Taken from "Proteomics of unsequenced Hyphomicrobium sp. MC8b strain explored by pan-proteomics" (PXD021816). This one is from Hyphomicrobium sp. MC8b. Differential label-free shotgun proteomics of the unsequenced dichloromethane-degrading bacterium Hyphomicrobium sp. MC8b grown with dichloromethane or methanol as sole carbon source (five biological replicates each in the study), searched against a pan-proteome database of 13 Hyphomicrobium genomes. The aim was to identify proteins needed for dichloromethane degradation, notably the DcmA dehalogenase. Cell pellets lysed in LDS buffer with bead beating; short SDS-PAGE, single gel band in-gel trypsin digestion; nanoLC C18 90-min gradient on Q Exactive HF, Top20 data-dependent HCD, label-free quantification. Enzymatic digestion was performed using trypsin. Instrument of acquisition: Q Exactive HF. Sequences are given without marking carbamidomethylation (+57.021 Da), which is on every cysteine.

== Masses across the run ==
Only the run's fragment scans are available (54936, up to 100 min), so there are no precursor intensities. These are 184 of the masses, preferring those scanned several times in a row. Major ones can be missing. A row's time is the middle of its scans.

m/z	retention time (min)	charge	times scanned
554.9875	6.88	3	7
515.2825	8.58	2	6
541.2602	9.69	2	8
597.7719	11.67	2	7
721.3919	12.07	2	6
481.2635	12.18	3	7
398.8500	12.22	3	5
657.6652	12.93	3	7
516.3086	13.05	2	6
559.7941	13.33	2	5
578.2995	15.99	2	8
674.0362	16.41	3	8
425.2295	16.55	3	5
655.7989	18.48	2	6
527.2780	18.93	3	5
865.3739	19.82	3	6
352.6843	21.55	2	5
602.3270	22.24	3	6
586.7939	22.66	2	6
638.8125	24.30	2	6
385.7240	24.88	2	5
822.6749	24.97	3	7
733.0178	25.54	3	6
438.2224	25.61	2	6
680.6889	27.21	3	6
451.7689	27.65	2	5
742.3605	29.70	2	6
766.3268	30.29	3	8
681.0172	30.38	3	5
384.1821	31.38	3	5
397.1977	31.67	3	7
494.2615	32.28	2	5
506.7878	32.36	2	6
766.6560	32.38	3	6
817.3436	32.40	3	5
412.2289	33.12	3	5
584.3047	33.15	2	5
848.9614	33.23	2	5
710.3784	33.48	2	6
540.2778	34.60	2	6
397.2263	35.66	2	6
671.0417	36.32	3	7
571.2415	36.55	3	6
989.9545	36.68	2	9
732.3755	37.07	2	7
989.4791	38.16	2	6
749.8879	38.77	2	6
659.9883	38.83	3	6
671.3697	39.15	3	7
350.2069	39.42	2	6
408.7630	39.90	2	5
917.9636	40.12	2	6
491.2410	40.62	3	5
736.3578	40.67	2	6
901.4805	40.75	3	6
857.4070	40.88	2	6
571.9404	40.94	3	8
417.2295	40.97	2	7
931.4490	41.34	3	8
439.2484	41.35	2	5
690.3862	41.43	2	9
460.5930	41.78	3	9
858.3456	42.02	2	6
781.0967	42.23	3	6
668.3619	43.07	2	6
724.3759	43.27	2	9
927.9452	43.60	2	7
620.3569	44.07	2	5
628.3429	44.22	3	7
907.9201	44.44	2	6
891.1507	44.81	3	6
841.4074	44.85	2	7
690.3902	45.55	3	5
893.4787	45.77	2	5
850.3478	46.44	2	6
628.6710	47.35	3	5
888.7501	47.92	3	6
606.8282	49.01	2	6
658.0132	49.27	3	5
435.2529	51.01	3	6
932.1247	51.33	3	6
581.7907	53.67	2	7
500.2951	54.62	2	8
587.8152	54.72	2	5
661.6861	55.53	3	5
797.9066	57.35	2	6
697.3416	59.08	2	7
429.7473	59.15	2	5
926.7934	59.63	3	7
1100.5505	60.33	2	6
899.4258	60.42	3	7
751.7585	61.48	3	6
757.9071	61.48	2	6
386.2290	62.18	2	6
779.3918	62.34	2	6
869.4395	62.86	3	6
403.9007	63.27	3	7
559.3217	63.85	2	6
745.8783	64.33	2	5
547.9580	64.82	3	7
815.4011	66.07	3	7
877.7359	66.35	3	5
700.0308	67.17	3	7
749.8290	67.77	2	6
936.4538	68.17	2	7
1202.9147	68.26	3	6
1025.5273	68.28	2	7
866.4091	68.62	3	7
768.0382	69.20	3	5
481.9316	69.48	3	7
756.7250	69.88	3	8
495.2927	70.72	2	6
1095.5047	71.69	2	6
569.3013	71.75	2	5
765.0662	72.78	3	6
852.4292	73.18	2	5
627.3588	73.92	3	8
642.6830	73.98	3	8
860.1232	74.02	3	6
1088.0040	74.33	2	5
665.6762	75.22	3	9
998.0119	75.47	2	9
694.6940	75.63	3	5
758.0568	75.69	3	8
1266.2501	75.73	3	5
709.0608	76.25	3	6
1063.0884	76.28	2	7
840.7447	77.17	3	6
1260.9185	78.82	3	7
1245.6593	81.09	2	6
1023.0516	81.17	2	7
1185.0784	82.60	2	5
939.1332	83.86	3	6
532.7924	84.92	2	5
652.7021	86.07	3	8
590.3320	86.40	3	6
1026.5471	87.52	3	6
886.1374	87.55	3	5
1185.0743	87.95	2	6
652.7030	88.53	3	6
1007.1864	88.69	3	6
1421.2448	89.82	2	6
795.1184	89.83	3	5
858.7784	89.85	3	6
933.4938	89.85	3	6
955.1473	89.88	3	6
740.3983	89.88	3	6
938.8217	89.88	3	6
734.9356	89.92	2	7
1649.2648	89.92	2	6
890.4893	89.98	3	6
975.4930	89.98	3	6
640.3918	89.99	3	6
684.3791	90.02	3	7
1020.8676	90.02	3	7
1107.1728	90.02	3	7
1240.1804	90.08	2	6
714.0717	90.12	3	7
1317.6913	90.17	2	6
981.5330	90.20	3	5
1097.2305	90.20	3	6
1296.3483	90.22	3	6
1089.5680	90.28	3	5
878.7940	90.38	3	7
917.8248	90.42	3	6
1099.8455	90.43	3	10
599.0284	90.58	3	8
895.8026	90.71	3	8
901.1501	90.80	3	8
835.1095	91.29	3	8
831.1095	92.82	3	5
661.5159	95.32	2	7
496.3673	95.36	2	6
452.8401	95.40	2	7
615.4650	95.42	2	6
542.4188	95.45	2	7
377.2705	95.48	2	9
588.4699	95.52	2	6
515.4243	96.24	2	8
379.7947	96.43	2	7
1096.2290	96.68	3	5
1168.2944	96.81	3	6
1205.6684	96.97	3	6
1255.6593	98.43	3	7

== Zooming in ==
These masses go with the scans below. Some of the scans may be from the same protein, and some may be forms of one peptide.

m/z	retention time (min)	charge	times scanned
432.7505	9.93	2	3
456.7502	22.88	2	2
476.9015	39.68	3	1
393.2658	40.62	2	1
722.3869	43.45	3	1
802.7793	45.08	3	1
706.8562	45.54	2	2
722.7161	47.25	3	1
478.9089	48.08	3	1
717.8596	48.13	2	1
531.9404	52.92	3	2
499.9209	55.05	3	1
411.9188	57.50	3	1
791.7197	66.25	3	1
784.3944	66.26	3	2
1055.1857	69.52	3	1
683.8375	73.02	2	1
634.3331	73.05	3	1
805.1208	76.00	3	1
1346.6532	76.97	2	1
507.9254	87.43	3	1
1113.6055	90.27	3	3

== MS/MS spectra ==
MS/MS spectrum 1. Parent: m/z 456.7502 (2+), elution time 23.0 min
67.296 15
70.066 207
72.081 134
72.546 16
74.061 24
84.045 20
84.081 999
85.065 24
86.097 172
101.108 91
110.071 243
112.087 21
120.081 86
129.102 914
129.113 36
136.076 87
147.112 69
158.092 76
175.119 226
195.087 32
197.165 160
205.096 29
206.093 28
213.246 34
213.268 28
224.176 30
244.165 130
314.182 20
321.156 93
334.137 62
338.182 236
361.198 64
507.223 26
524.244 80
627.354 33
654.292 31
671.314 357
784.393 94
Peak identities:
  175.119 y_1
  338.182 y_2
  524.244 y_4
  671.314 y_5
  784.393 y_6
  158.092 y_1-NH3
  321.156 y_2-NH3
  507.223 y_4-NH3
  654.292 y_5-NH3
  224.176 b_2-H2O
  101.108 a_1
  334.137 internal FGE
  84.045 E-H2O immonium
  84.081 K-NH3 immonium
  86.097 L/I immonium
  112.087 R-NH3 immonium
  120.081 F immonium
  129.113 R immonium
  136.076 Y immonium
Candidate: KIFGEYR
Reliability: fairly high

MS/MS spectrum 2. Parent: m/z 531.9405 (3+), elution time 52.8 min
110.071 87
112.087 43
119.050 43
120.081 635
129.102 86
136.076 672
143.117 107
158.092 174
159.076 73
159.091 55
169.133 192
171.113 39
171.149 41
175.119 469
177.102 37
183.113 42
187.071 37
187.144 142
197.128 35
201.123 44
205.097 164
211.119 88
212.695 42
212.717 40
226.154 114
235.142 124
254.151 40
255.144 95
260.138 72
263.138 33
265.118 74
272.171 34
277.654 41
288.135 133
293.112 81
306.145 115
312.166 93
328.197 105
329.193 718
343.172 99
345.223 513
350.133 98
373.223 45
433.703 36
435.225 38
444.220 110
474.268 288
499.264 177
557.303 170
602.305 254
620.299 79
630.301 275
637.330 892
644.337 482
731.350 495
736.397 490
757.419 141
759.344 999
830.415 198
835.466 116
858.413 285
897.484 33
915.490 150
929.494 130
Peak identities:
  175.119 y_1
  345.223 y_3
  474.268 y_4
  637.330 y_5
  736.397 y_6
  835.466 y_7
  343.172 b_3
  499.264 b_5
  630.301 b_6
  759.344 b_7
  858.413 b_8
  158.092 y_1-NH3
  328.197 y_3-NH3
  620.299 y_5-NH3
  211.119 b_2-NH3
  602.305 a_6
  731.350 a_7
  830.415 a_8
  143.117 internal GI-CO
  159.076 internal EG-CO
  171.113 internal GI
  187.071 internal EG
  235.142 internal VY-CO
  263.138 internal VY
  265.118 internal YE-CO
  288.135 internal VGM
  293.112 internal YE
  350.133 internal YEG
  112.087 R-NH3 immonium
  136.076 Y immonium
Candidate: ARDVGMEVVYEGIR
Reliability: high

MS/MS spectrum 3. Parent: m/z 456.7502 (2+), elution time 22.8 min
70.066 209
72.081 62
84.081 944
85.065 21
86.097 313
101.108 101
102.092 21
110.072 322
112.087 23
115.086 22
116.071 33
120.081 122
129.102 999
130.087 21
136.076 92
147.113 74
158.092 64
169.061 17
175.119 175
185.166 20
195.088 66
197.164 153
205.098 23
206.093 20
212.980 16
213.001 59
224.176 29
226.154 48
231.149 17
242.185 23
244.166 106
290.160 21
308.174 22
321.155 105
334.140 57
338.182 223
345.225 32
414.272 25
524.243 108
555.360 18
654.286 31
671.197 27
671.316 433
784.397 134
Same precursor as scan 1 and at about the same time. Shared peaks include scan 1's y_1, y_2, y_4, y_5 and y_6.
Peak identities:
  175.119 y_1
  338.182 y_2
  524.243 y_4
  671.316 y_5
  784.397 y_6
  242.185 b_2
  158.092 y_1-NH3
  321.155 y_2-NH3
  654.286 y_5-NH3
  224.176 b_2-H2O
  101.108 a_1
  334.140 internal FGE
  84.081 K-NH3 immonium
  86.097 L/I immonium
  112.087 R-NH3 immonium
  120.081 F immonium
  136.076 Y immonium
Candidate: KIFGEYR
Reliability: fairly high

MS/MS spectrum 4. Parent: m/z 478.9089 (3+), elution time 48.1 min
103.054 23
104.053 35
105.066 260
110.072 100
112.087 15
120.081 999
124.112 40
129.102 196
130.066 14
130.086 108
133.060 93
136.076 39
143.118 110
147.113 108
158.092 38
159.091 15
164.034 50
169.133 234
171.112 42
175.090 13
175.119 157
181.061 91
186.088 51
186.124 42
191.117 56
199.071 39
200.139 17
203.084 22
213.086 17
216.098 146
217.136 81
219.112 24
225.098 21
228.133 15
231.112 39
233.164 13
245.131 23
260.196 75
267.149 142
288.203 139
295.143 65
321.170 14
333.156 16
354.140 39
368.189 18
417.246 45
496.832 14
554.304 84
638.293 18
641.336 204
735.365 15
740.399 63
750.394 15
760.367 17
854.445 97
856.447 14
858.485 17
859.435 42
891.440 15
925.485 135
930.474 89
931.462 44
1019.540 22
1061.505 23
Peak identities:
  175.119 y_1
  288.203 y_2
  417.246 y_3
  554.304 y_4
  641.336 y_5
  321.170 y_5++
  740.399 y_6
  854.445 y_7
  925.485 y_8
  216.098 b_2
  158.092 y_1-NH3
  199.071 b_2-NH3
  186.088 internal AN
  191.117 internal FA-CO
  219.112 internal FA
  225.098 internal SH
  267.149 internal FF-CO
  295.143 internal FF
  333.156 internal FAN
  354.140 internal SHE
  110.072 H immonium
  112.087 R-NH3 immonium
  120.081 F immonium
Candidate: SQFFANVSHELR
Reliability: high

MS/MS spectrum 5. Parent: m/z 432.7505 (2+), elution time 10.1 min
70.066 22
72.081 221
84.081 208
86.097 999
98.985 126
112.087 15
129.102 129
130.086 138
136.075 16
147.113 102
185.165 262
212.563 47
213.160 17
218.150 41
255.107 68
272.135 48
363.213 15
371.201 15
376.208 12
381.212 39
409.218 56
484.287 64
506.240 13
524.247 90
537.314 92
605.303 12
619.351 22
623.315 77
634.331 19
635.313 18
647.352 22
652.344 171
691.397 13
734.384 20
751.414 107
Peak identities:
  147.113 y_1
  218.150 y_2
  381.212 y_3
  537.314 y_4
  652.344 y_5
  751.414 y_6
  376.208 y_6++
  213.160 b_2
  484.287 b_4
  647.352 b_5
  129.102 y_1-H2O
  130.086 y_1-NH3
  634.331 y_5-H2O
  635.313 y_5-NH3
  734.384 y_6-NH3
  185.165 a_2
  272.135 internal DR
  371.201 internal VDR
  72.081 V immonium
  84.081 K-NH3 immonium
  86.097 L/I immonium
  112.087 R-NH3 immonium
  136.075 Y immonium
Candidate: LVDRYAK
Reliability: high

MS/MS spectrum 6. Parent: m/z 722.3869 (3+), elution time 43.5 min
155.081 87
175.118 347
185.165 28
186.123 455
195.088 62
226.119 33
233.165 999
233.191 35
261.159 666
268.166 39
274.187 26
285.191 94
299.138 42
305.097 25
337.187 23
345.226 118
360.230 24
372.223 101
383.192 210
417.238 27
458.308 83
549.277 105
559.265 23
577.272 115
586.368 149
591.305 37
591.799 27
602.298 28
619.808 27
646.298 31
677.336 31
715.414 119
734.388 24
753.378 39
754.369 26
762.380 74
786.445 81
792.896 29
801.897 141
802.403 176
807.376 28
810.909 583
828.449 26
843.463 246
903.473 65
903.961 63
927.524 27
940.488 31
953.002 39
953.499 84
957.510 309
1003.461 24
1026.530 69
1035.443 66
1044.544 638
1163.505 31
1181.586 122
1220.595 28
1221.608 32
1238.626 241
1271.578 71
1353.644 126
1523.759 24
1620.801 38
Peak identities:
  175.118 y_1
  274.187 y_2
  345.226 y_3
  458.308 y_4
  586.368 y_5
  715.414 y_6
  786.445 y_7
  843.463 y_8
  957.510 y_9
  1044.544 y_10
  1181.586 y_11
  591.305 y_11++
  1238.626 y_12
  619.808 y_12++
  1353.644 y_13
  677.336 y_13++
  1523.759 y_15
  762.380 y_15++
  1620.801 y_16
  810.909 y_16++
  903.473 y_18++
  953.002 y_19++
  261.159 b_2
  360.230 b_3
  927.524 b_9
  940.488 y_9-NH3
  1026.530 y_10-H2O
  1220.595 y_12-H2O
  1221.608 y_12-NH3
  753.378 y_15-H2O++
  801.897 y_16-H2O++
  802.403 y_16-NH3++
  233.165 a_2
  155.081 internal PG
  186.123 internal GK
  195.088 internal GH
  268.166 internal PGL
  285.191 internal VGK
  383.192 internal PGLD
  577.272 internal PGLDGH
  953.499 y_19++ isotope
Candidate: FLVGKPGLDGHSNGAEQIAVR
Reliability: high

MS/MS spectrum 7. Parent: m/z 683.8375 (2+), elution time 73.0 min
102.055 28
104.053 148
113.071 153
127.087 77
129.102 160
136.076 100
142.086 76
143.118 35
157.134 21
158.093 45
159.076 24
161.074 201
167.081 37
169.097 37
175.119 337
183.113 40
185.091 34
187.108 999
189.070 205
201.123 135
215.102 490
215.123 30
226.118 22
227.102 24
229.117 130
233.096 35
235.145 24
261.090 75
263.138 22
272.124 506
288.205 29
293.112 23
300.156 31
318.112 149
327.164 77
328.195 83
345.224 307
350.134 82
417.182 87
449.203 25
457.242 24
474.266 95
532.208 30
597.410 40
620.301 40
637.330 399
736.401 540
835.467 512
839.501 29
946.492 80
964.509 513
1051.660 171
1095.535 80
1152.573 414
Relative to scan 2, this peptide measures about 227.14 Da lighter. The peaks in common include scan 2's y_1, y_3, y_4, y_5, y_6 and y_7. Shifted by that mass: scan 2's b_5 to 272.124 (b_3 here), b_7 to 532.208 (b_5 here).
Peak identities:
  175.119 y_1
  288.205 y_2
  345.224 y_3
  474.266 y_4
  637.330 y_5
  736.401 y_6
  835.467 y_7
  964.509 y_8
  1152.573 y_10
  215.102 b_2
  272.124 b_3
  532.208 b_5
  158.093 y_1-NH3
  328.195 y_3-NH3
  457.242 y_4-NH3
  620.301 y_5-NH3
  946.492 y_8-H2O
  187.108 a_2
  161.074 internal GM-CO
  189.070 internal GM
  201.123 internal EV-CO
  229.117 internal EV
  233.096 internal ME-CO
  235.145 internal VY-CO
  261.090 internal ME
  263.138 internal VY
  293.112 internal YE
  300.156 internal EGI
  318.112 internal GME
  350.134 internal YEG
  417.182 internal VGME
  449.203 internal VYEG
  102.055 E immonium
  104.053 M immonium
  136.076 Y immonium
Candidate: DVGMEVVYEGIR
Reliability: high

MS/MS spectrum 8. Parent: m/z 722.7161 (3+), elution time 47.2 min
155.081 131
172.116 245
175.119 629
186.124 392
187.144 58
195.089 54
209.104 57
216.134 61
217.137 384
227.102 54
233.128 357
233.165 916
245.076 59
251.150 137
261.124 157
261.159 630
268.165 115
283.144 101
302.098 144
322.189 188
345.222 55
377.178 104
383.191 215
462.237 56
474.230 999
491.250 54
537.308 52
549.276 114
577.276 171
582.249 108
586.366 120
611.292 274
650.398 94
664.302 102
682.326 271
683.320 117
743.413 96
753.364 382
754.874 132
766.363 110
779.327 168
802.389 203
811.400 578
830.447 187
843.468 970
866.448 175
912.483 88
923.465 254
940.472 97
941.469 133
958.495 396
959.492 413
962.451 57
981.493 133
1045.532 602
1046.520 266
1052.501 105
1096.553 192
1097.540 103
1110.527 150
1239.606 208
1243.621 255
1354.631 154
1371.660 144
Against scan 6, the neutral mass is about 0.99 Da heavier. The peaks in common include that scan's b_2, y_1, y_3, y_5 and y_8. Shifted by that mass, divided by the ion's charge: that scan's y_9 to 958.495, y_10 to 1045.532, y_12 to 1239.606, y_13 to 1354.631, y_16++ to 811.400.
Peak identities:
  175.119 y_1
  345.222 y_3
  586.366 y_5
  843.468 y_8
  958.495 y_9
  1045.532 y_10
  1239.606 y_12
  1354.631 y_13
  811.400 y_16++
  261.159 b_2
  941.469 y_9-NH3
  802.389 y_16-H2O++
  866.448 y_17-H2O++
  233.165 a_2
  155.081 internal PG
  186.124 internal GK
  195.089 internal GH
  268.165 internal PGL
  383.191 internal PGLD
  577.276 internal PGLDGH
  959.492 y_9 isotope
Candidate: FLVGKPGLDGHSN(deam)GAEQIAVR
Reliability: high

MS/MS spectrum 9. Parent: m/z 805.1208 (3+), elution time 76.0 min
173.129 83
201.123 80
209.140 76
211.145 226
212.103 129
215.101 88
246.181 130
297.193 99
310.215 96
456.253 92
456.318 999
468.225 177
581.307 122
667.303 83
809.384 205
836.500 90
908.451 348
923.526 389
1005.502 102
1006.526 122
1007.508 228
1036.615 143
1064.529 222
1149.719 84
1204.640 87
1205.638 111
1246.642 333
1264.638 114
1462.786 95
Peak identities:
  246.181 y_2
  456.318 y_4
  836.500 y_8
  923.526 y_9
  1036.615 y_10
  1149.719 y_11
  809.384 b_8
  908.451 b_9
  1007.508 b_10
  1064.529 b_11
  1264.638 b_13
  1246.642 b_13-H2O
  173.129 internal LS-CO
  201.123 internal LS
  211.145 internal PL
  215.101 internal VD
  310.215 internal VPL
Candidate: AAVDEAVH(ox)VVGLSILSGSHVPLVK
Reliability: very low

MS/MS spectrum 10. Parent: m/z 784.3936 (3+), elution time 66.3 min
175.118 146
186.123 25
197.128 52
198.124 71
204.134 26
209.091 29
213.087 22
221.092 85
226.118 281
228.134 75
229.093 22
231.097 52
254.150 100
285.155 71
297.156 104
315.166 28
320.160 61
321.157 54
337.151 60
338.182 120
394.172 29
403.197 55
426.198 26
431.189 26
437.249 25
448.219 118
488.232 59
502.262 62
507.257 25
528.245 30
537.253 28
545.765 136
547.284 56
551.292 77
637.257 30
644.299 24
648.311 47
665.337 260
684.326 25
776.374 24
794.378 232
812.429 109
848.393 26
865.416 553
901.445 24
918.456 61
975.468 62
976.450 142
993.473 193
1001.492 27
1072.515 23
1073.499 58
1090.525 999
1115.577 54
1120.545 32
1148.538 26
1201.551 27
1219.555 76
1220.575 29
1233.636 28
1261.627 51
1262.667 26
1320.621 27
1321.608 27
Peak identities:
  175.118 y_1
  338.182 y_2
  437.249 y_3
  551.292 y_4
  665.337 y_5
  794.378 y_6
  865.416 y_7
  993.473 y_8
  1090.525 y_9
  545.765 y_9++
  1219.555 y_10
  1320.621 y_11
  221.092 b_2
  320.160 b_3
  448.219 b_4
  547.284 b_5
  918.456 b_9
  1261.627 b_12
  321.157 y_2-NH3
  648.311 y_5-NH3
  776.374 y_6-H2O
  848.393 y_7-NH3
  975.468 y_8-H2O
  976.450 y_8-NH3
  488.232 y_8-H2O++
  1072.515 y_9-H2O
  1073.499 y_9-NH3
  537.253 y_9-NH3++
  1201.551 y_10-H2O
  431.189 b_4-NH3
  644.299 b_6-NH3
  901.445 b_9-NH3
  1115.577 b_11-NH3
  198.124 internal PQ-CO
  213.087 internal TE-H2O
  226.118 internal PQ
  228.134 internal VQ
  229.093 internal NN
  231.097 internal TE
  285.155 internal GVQ
  297.156 internal PQA
  315.166 internal NSL
  426.198 internal EPQA
Candidate: YGVQVNSLGLTEPQAENNVYR
Reliability: high

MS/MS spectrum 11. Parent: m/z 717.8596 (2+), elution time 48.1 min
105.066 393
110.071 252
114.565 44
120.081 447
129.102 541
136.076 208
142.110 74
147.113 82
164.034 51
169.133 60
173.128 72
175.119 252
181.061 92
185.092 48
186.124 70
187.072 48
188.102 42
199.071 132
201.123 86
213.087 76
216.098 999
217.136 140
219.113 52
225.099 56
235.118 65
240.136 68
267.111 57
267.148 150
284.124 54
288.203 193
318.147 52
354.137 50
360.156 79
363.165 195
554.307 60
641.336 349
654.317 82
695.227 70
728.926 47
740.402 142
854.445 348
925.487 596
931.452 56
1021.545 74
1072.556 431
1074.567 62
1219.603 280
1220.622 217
Same neutral mass as scan 4, in a different charge state and at about the same time. The peaks in common include scan 4's b_2, y_1, y_2, y_4, y_5, y_6, y_7 and y_8.
Peak identities:
  175.119 y_1
  288.203 y_2
  554.307 y_4
  641.336 y_5
  740.402 y_6
  854.445 y_7
  925.487 y_8
  1072.556 y_9
  1219.603 y_10
  216.098 b_2
  363.165 b_3
  199.071 b_2-NH3
  188.102 a_2
  219.113 internal FA
  225.099 internal SH
  110.071 H immonium
  120.081 F immonium
Candidate: SQFFANVSHELR
Reliability: high

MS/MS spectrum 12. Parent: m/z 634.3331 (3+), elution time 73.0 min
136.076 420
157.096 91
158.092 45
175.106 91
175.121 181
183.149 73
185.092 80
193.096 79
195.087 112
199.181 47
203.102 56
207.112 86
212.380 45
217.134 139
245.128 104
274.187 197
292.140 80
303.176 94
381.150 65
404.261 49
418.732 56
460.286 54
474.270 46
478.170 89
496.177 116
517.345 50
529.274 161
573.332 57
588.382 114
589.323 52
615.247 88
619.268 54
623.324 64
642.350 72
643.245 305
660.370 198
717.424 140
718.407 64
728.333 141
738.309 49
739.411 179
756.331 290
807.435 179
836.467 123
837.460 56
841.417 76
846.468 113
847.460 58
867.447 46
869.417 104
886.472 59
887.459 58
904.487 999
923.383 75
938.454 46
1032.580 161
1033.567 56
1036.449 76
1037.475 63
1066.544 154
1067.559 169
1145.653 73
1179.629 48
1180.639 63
Peak identities:
  175.121 y_1
  274.187 y_2
  573.332 y_5
  660.370 y_6
  807.435 y_7
  904.487 y_8
  1032.580 y_9
  1145.653 y_10
  195.087 b_2
  381.150 b_4
  496.177 b_5
  643.245 b_6
  756.331 b_7
  869.417 b_8
  158.092 y_1-NH3
  642.350 y_6-H2O
  886.472 y_8-H2O
  887.459 y_8-NH3
  478.170 b_5-H2O
  738.309 b_7-H2O
  615.247 a_6
  728.333 a_7
  841.417 a_8
  217.134 internal PF-CO
  245.128 internal PF
Candidate: HGADDFLIKPFSGLEVR
Reliability: high

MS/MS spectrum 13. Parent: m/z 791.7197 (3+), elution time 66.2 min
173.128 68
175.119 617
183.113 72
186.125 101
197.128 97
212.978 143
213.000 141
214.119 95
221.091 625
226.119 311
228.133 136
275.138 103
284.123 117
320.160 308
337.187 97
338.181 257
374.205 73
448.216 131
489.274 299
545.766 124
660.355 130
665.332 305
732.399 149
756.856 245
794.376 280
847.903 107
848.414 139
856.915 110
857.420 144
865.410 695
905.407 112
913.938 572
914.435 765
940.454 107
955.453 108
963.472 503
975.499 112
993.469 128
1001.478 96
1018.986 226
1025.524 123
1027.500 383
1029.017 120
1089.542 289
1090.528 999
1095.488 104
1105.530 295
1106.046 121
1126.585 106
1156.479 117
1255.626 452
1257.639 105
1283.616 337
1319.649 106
Against scan 10, the neutral mass is about 21.98 Da heavier. The peaks in common include scan 10's y_1, y_2, y_5, y_6, y_7, y_8, y_9 and y_9++. Moved by the same mass: scan 10's b_12 to 1283.616.
Peak identities:
  175.119 y_1
  338.181 y_2
  665.332 y_5
  794.376 y_6
  865.410 y_7
  993.469 y_8
  1090.528 y_9
  545.766 y_9++
  756.856 y_13++
  856.915 y_15++
  913.938 y_16++
  963.472 y_17++
  1027.500 y_18++
  1105.530 y_20++
  221.091 b_2
  320.160 b_3
  448.216 b_4
  1283.616 b_12
  847.903 y_15-H2O++
  848.414 y_15-NH3++
  905.407 y_16-NH3++
  1018.986 y_18-NH3++
  1255.626 a_12
  186.125 internal VN-CO
  214.119 internal VN
  226.119 internal PQ
  228.133 internal VQ
  857.420 y_15++ isotope
  914.435 y_16++ isotope
Candidate: YGVQVNSLGLTEPQAENNVYR + a sodium ion in place of a proton (+21.982 Da) (site open)
Reliability: fairly high

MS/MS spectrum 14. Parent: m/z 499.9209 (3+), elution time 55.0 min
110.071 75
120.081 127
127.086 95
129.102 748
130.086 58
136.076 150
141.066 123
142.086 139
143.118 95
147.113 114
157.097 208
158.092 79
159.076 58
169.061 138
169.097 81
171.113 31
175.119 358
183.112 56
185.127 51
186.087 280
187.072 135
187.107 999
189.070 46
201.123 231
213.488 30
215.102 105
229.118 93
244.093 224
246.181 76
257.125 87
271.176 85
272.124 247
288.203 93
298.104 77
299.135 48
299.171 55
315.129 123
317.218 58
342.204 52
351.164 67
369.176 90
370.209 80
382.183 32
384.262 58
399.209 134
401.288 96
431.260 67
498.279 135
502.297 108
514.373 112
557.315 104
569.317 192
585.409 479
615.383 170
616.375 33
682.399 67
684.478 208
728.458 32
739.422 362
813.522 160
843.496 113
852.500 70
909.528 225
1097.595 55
Peak identities:
  175.119 y_1
  399.209 y_3
  498.279 y_4
  569.317 y_5
  682.399 y_6
  739.422 y_7
  370.209 y_7++
  852.500 y_8
  909.528 y_9
  1097.595 y_11
  215.102 b_2
  272.124 b_3
  158.092 y_1-NH3
  382.183 y_3-NH3
  187.107 a_2
  244.093 internal GEG
  110.071 H immonium
Candidate: DVGEGMGLGLAVSHR
Reliability: high
Probable co-eluting peptide: GVDILANAVK (2+, m/z 500.29): y_1 147.113, b_2 157.097, y_2 246.181, y_3 317.218, y_4 431.260, y_5 502.297, y_6 615.383, y_8 843.496

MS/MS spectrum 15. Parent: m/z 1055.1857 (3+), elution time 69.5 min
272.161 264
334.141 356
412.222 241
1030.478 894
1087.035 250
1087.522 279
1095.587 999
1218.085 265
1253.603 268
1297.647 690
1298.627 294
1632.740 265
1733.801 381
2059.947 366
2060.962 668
Peak identities:
  1095.587 y_10
  1297.647 y_12
  1632.740 y_15
  1733.801 y_16
  2059.947 y_19
  1030.478 y_19++
  1087.035 y_20++
  1218.085 y_22++
  1253.603 y_23++
  272.161 internal TGL
  334.141 internal AFD
  2060.962 y_19 isotope
Candidate: GQTGLSIAFDLPTQTGYDSDHELARGEVGK picked at isotope +1
Reliability: fairly high

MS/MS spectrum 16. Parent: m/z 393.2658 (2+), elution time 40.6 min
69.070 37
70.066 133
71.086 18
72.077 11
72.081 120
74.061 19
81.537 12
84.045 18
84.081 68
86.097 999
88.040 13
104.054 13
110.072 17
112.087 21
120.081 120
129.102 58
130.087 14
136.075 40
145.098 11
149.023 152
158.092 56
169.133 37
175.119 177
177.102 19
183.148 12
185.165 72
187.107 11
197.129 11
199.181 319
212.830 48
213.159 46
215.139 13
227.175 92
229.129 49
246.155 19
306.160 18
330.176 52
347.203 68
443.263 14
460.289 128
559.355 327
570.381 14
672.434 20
Peak identities:
  175.119 y_1
  246.155 y_2
  347.203 y_3
  460.289 y_4
  559.355 y_5
  672.434 y_6
  227.175 b_2
  158.092 y_1-NH3
  229.129 y_2-NH3
  330.176 y_3-NH3
  443.263 y_4-NH3
  199.181 a_2
  185.165 internal IV-CO
  197.129 internal LT-H2O
  213.159 internal IV
  215.139 internal LT
  72.081 V immonium
  74.061 T immonium
  86.097 L/I immonium
  112.087 R-NH3 immonium
Candidate: IIVLTAR
Reliability: high

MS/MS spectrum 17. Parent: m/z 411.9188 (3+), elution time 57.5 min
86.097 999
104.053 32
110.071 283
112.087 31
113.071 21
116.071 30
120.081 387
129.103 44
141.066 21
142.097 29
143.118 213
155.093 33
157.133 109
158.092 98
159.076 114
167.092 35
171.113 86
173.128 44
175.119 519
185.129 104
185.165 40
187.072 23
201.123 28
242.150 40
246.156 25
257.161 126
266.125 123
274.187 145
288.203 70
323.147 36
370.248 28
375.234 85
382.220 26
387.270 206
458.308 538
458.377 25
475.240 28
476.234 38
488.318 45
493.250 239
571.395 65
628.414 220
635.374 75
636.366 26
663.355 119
Peak identities:
  175.119 y_1
  274.187 y_2
  387.270 y_3
  458.308 y_4
  571.395 y_5
  628.414 y_6
  266.125 b_2
  323.147 b_3
  493.250 b_5
  663.355 b_7
  158.092 y_1-NH3
  257.161 y_2-NH3
  370.248 y_3-NH3
  475.240 b_5-H2O
  143.118 internal GL-CO
  157.133 internal LA-CO
  171.113 internal GL
  185.129 internal LA
  242.150 internal GLA
  86.097 L/I immonium
  110.071 H immonium
  112.087 R-NH3 immonium
Candidate: HQGLGLGLALVR
Reliability: high

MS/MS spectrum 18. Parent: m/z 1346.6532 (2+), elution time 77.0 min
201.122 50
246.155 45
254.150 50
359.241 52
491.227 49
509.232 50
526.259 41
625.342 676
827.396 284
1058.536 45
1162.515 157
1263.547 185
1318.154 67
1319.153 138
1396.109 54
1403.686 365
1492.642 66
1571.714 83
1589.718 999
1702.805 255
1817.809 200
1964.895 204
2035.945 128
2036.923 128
Peak identities:
  246.155 y_2
  359.241 y_3
  625.342 y_5
  827.396 y_7
  1162.515 y_10
  1263.547 y_11
  1492.642 y_13
  1589.718 y_14
  1702.805 y_15
  1817.809 y_16
  1964.895 y_17
  2035.945 y_18
  1318.154 y_24++
  1571.714 y_14-H2O
  526.259 b_6-H2O
  201.122 internal LS
Candidate: GQTGLSIAFDLPTQTGYDSDHELAR
Reliability: high

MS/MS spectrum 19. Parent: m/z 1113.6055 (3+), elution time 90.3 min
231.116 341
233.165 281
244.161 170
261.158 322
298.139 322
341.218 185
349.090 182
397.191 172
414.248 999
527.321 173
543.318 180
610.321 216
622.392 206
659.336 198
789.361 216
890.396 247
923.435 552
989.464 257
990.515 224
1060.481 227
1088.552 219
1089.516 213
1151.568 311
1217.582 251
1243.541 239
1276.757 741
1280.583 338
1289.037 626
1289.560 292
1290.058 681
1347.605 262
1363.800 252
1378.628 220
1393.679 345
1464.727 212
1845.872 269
Peak identities: none
Candidate: unassigned

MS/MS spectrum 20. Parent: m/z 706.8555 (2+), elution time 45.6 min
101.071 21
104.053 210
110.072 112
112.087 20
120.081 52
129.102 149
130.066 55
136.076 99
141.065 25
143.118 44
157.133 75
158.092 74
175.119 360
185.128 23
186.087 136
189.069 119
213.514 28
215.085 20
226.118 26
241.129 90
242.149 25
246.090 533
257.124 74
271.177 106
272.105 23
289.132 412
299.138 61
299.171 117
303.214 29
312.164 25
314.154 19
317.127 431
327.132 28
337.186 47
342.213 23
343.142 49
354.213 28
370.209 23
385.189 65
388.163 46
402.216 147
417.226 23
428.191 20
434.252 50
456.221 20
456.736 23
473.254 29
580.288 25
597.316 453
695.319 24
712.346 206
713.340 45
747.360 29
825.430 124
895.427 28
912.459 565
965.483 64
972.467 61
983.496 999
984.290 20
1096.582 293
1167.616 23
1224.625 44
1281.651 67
Peak identities:
  175.119 y_1
  303.214 y_2
  434.252 y_3
  597.316 y_4
  712.346 y_5
  825.430 y_6
  912.459 y_7
  456.736 y_7++
  983.496 y_8
  1096.582 y_9
  1167.616 y_10
  1281.651 y_12
  189.069 b_2
  246.090 b_3
  317.127 b_4
  158.092 y_1-NH3
  417.226 y_3-NH3
  580.288 y_4-NH3
  695.319 y_5-NH3
  895.427 y_7-NH3
  965.483 y_8-H2O
  289.132 a_4
  157.133 internal AI-CO
  185.128 internal AI
  186.087 internal GGA
  242.149 internal GAI
  299.171 internal GGAI
  104.053 M immonium
  112.087 R-NH3 immonium
  136.076 Y immonium
Candidate: MGGAIASIDYMKR
Reliability: high

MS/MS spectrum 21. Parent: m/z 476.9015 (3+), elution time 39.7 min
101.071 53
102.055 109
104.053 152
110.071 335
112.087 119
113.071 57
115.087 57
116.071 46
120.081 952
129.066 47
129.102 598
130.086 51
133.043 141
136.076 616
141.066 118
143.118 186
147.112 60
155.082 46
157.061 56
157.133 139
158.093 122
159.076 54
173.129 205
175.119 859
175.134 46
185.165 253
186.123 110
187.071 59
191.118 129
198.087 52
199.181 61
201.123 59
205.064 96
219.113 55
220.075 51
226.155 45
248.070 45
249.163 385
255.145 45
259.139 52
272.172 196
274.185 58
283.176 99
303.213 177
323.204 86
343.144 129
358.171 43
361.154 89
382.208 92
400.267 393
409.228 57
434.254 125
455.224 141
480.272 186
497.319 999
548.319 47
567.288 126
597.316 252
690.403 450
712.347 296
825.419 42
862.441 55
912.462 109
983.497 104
Against scan 20, the neutral mass is about 15.99 Da heavier. The peaks in common include that scan's y_1, y_2, y_3, y_4, y_5, y_7 and y_8.
Peak identities:
  175.119 y_1
  303.213 y_2
  434.254 y_3
  597.316 y_4
  712.347 y_5
  912.462 y_7
  983.497 y_8
  205.064 b_2
  158.093 y_1-NH3
  141.066 b_2-CH4SO
  198.087 b_3-CH4SO
  382.208 b_5-CH4SO
  104.053 M immonium
  112.087 R-NH3 immonium
  136.076 Y immonium
Candidate: M(ox)GGAIASIDYMKR
Reliability: fairly high

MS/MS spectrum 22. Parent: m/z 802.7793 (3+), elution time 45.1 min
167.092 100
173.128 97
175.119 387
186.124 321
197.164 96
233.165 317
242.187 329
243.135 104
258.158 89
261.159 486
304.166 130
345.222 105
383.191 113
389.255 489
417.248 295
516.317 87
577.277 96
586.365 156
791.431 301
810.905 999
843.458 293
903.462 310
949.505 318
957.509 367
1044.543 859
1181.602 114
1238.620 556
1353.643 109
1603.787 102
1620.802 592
Compared with scan 6, this peptide measures about 241.18 Da heavier. Recurring here: that scan's y_9, y_10, y_11, y_12, y_13, y_16, y_16++ and y_18++.
Peak identities:
  175.119 y_1
  345.222 y_3
  586.365 y_5
  843.458 y_8
  957.509 y_9
  1044.543 y_10
  1181.602 y_11
  1238.620 y_12
  1353.643 y_13
  1620.802 y_16
  810.905 y_16++
  903.462 y_18++
  242.187 b_2
  389.255 b_3
  1603.787 y_16-NH3
  186.124 b_3-H2O++
  233.165 internal FL-CO
  261.159 internal FL
  383.191 internal PGLD
  417.248 internal FLVG
Candidate: IKFLVGKPGLDGHSNGAEQIAVR
Reliability: high

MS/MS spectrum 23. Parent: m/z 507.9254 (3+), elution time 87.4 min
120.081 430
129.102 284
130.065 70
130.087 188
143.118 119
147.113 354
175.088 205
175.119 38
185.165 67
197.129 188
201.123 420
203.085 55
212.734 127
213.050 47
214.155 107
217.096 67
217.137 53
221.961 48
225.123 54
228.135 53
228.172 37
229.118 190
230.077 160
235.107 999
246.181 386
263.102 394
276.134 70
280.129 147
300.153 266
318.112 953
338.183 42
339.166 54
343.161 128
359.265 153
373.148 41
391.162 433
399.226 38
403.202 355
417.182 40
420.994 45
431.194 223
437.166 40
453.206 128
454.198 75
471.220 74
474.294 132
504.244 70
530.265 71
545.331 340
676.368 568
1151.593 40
Peak identities:
  147.113 y_1
  246.181 y_2
  359.265 y_3
  474.294 y_4
  545.331 y_5
  676.368 y_6
  263.102 b_2
  391.162 b_3
  504.244 b_4
  129.102 y_1-H2O
  130.087 y_1-NH3
  228.172 y_2-H2O
  373.148 b_3-H2O
  235.107 a_2
  175.088 internal MA-CO
  201.123 internal DI-CO
  203.085 internal MA
  228.135 internal LN
  229.118 internal DI
  230.077 internal ND
  276.134 internal FQ
  300.153 internal ADI
  318.112 internal MAD
  343.161 internal LND
  399.226 internal ADIV
  431.194 internal DIMA
  471.220 internal QLND
  120.081 F immonium
Candidate: DFQLNDIMADIVK
Reliability: high

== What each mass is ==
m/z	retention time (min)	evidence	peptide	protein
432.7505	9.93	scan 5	LVDRYAK	(R)-ethylmalonyl-CoA mutase (A0A1I7MTN2)
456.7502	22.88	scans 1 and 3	KIFGEYR	(R)-ethylmalonyl-CoA mutase (A0A1I7MTN2)
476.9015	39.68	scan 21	M(ox)GGAIASIDYMKR	(R)-ethylmalonyl-CoA mutase (A0A1I7MTN2)
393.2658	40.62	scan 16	IIVLTAR	a variant or close relative of histidine kinase (A0A1I7NW82)
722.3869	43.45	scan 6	FLVGKPGLDGHSNGAEQIAVR	(R)-ethylmalonyl-CoA mutase (A0A1I7MTN2)
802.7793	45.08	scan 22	IKFLVGKPGLDGHSNGAEQIAVR	(R)-ethylmalonyl-CoA mutase (A0A1I7MTN2)
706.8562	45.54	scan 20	MGGAIASIDYMKR	(R)-ethylmalonyl-CoA mutase (A0A1I7MTN2)
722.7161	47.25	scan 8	FLVGKPGLDGHSN(deam)GAEQIAVR	(R)-ethylmalonyl-CoA mutase (A0A1I7MTN2)
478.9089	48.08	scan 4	SQFFANVSHELR	histidine kinase (A0A1I7NW82)
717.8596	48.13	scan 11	SQFFANVSHELR	histidine kinase (A0A1I7NW82)
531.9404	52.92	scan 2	ARDVGMEVVYEGIR	a variant or close relative of (R)-ethylmalonyl-CoA mutase (A0A1I7MTN2)
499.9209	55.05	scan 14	DVGEGMGLGLAVSHR	histidine kinase (A0A1I7NW82)
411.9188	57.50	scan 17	HQGLGLGLALVR	histidine kinase (A0A1I7NW82)
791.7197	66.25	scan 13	YGVQVNSLGLTEPQAENNVYR and a sodium ion in place of a proton (+21.982 Da), position not fixed by the fragments	(R)-ethylmalonyl-CoA mutase (A0A1I7MTN2)
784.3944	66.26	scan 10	YGVQVNSLGLTEPQAENNVYR	(R)-ethylmalonyl-CoA mutase (A0A1I7MTN2)
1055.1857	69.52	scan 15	GQTGLSIAFDLPTQTGYDSDHELARGEVGK picked at isotope +1	(R)-ethylmalonyl-CoA mutase (A0A1I7MTN2)
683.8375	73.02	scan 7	DVGMEVVYEGIR	a variant or close relative of (R)-ethylmalonyl-CoA mutase (A0A1I7MTN2)
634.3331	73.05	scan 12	HGADDFLIKPFSGLEVR	histidine kinase (A0A1I7NW82)
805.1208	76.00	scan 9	AAVDEAVH(ox)VVGLSILSGSHVPLVK (only a guess)	a variant or close relative of (R)-ethylmalonyl-CoA mutase (A0A1I7MTN2), if the peptide is right
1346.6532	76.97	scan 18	GQTGLSIAFDLPTQTGYDSDHELAR	(R)-ethylmalonyl-CoA mutase (A0A1I7MTN2)
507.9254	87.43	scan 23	DFQLNDIMADIVK	(R)-ethylmalonyl-CoA mutase (A0A1I7MTN2)
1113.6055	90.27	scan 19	unknown	-

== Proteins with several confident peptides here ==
- Scans 1, 2, 3, 5, 6, 7, 8, 10, 13, 15, 18, 20, 21, 22 and 23: 11 peptides of (R)-ethylmalonyl-CoA mutase (SAMN04488557_0097, A0A1I7MTN2, Hyphomicrobium facile) or of its close relatives. Scan 9 may belong here too.
- Scans 4, 11, 12, 14, 16 and 17: 5 peptides of histidine kinase (SAMN04488557_3937, A0A1I7NW82, Hyphomicrobium facile) or of its close relatives.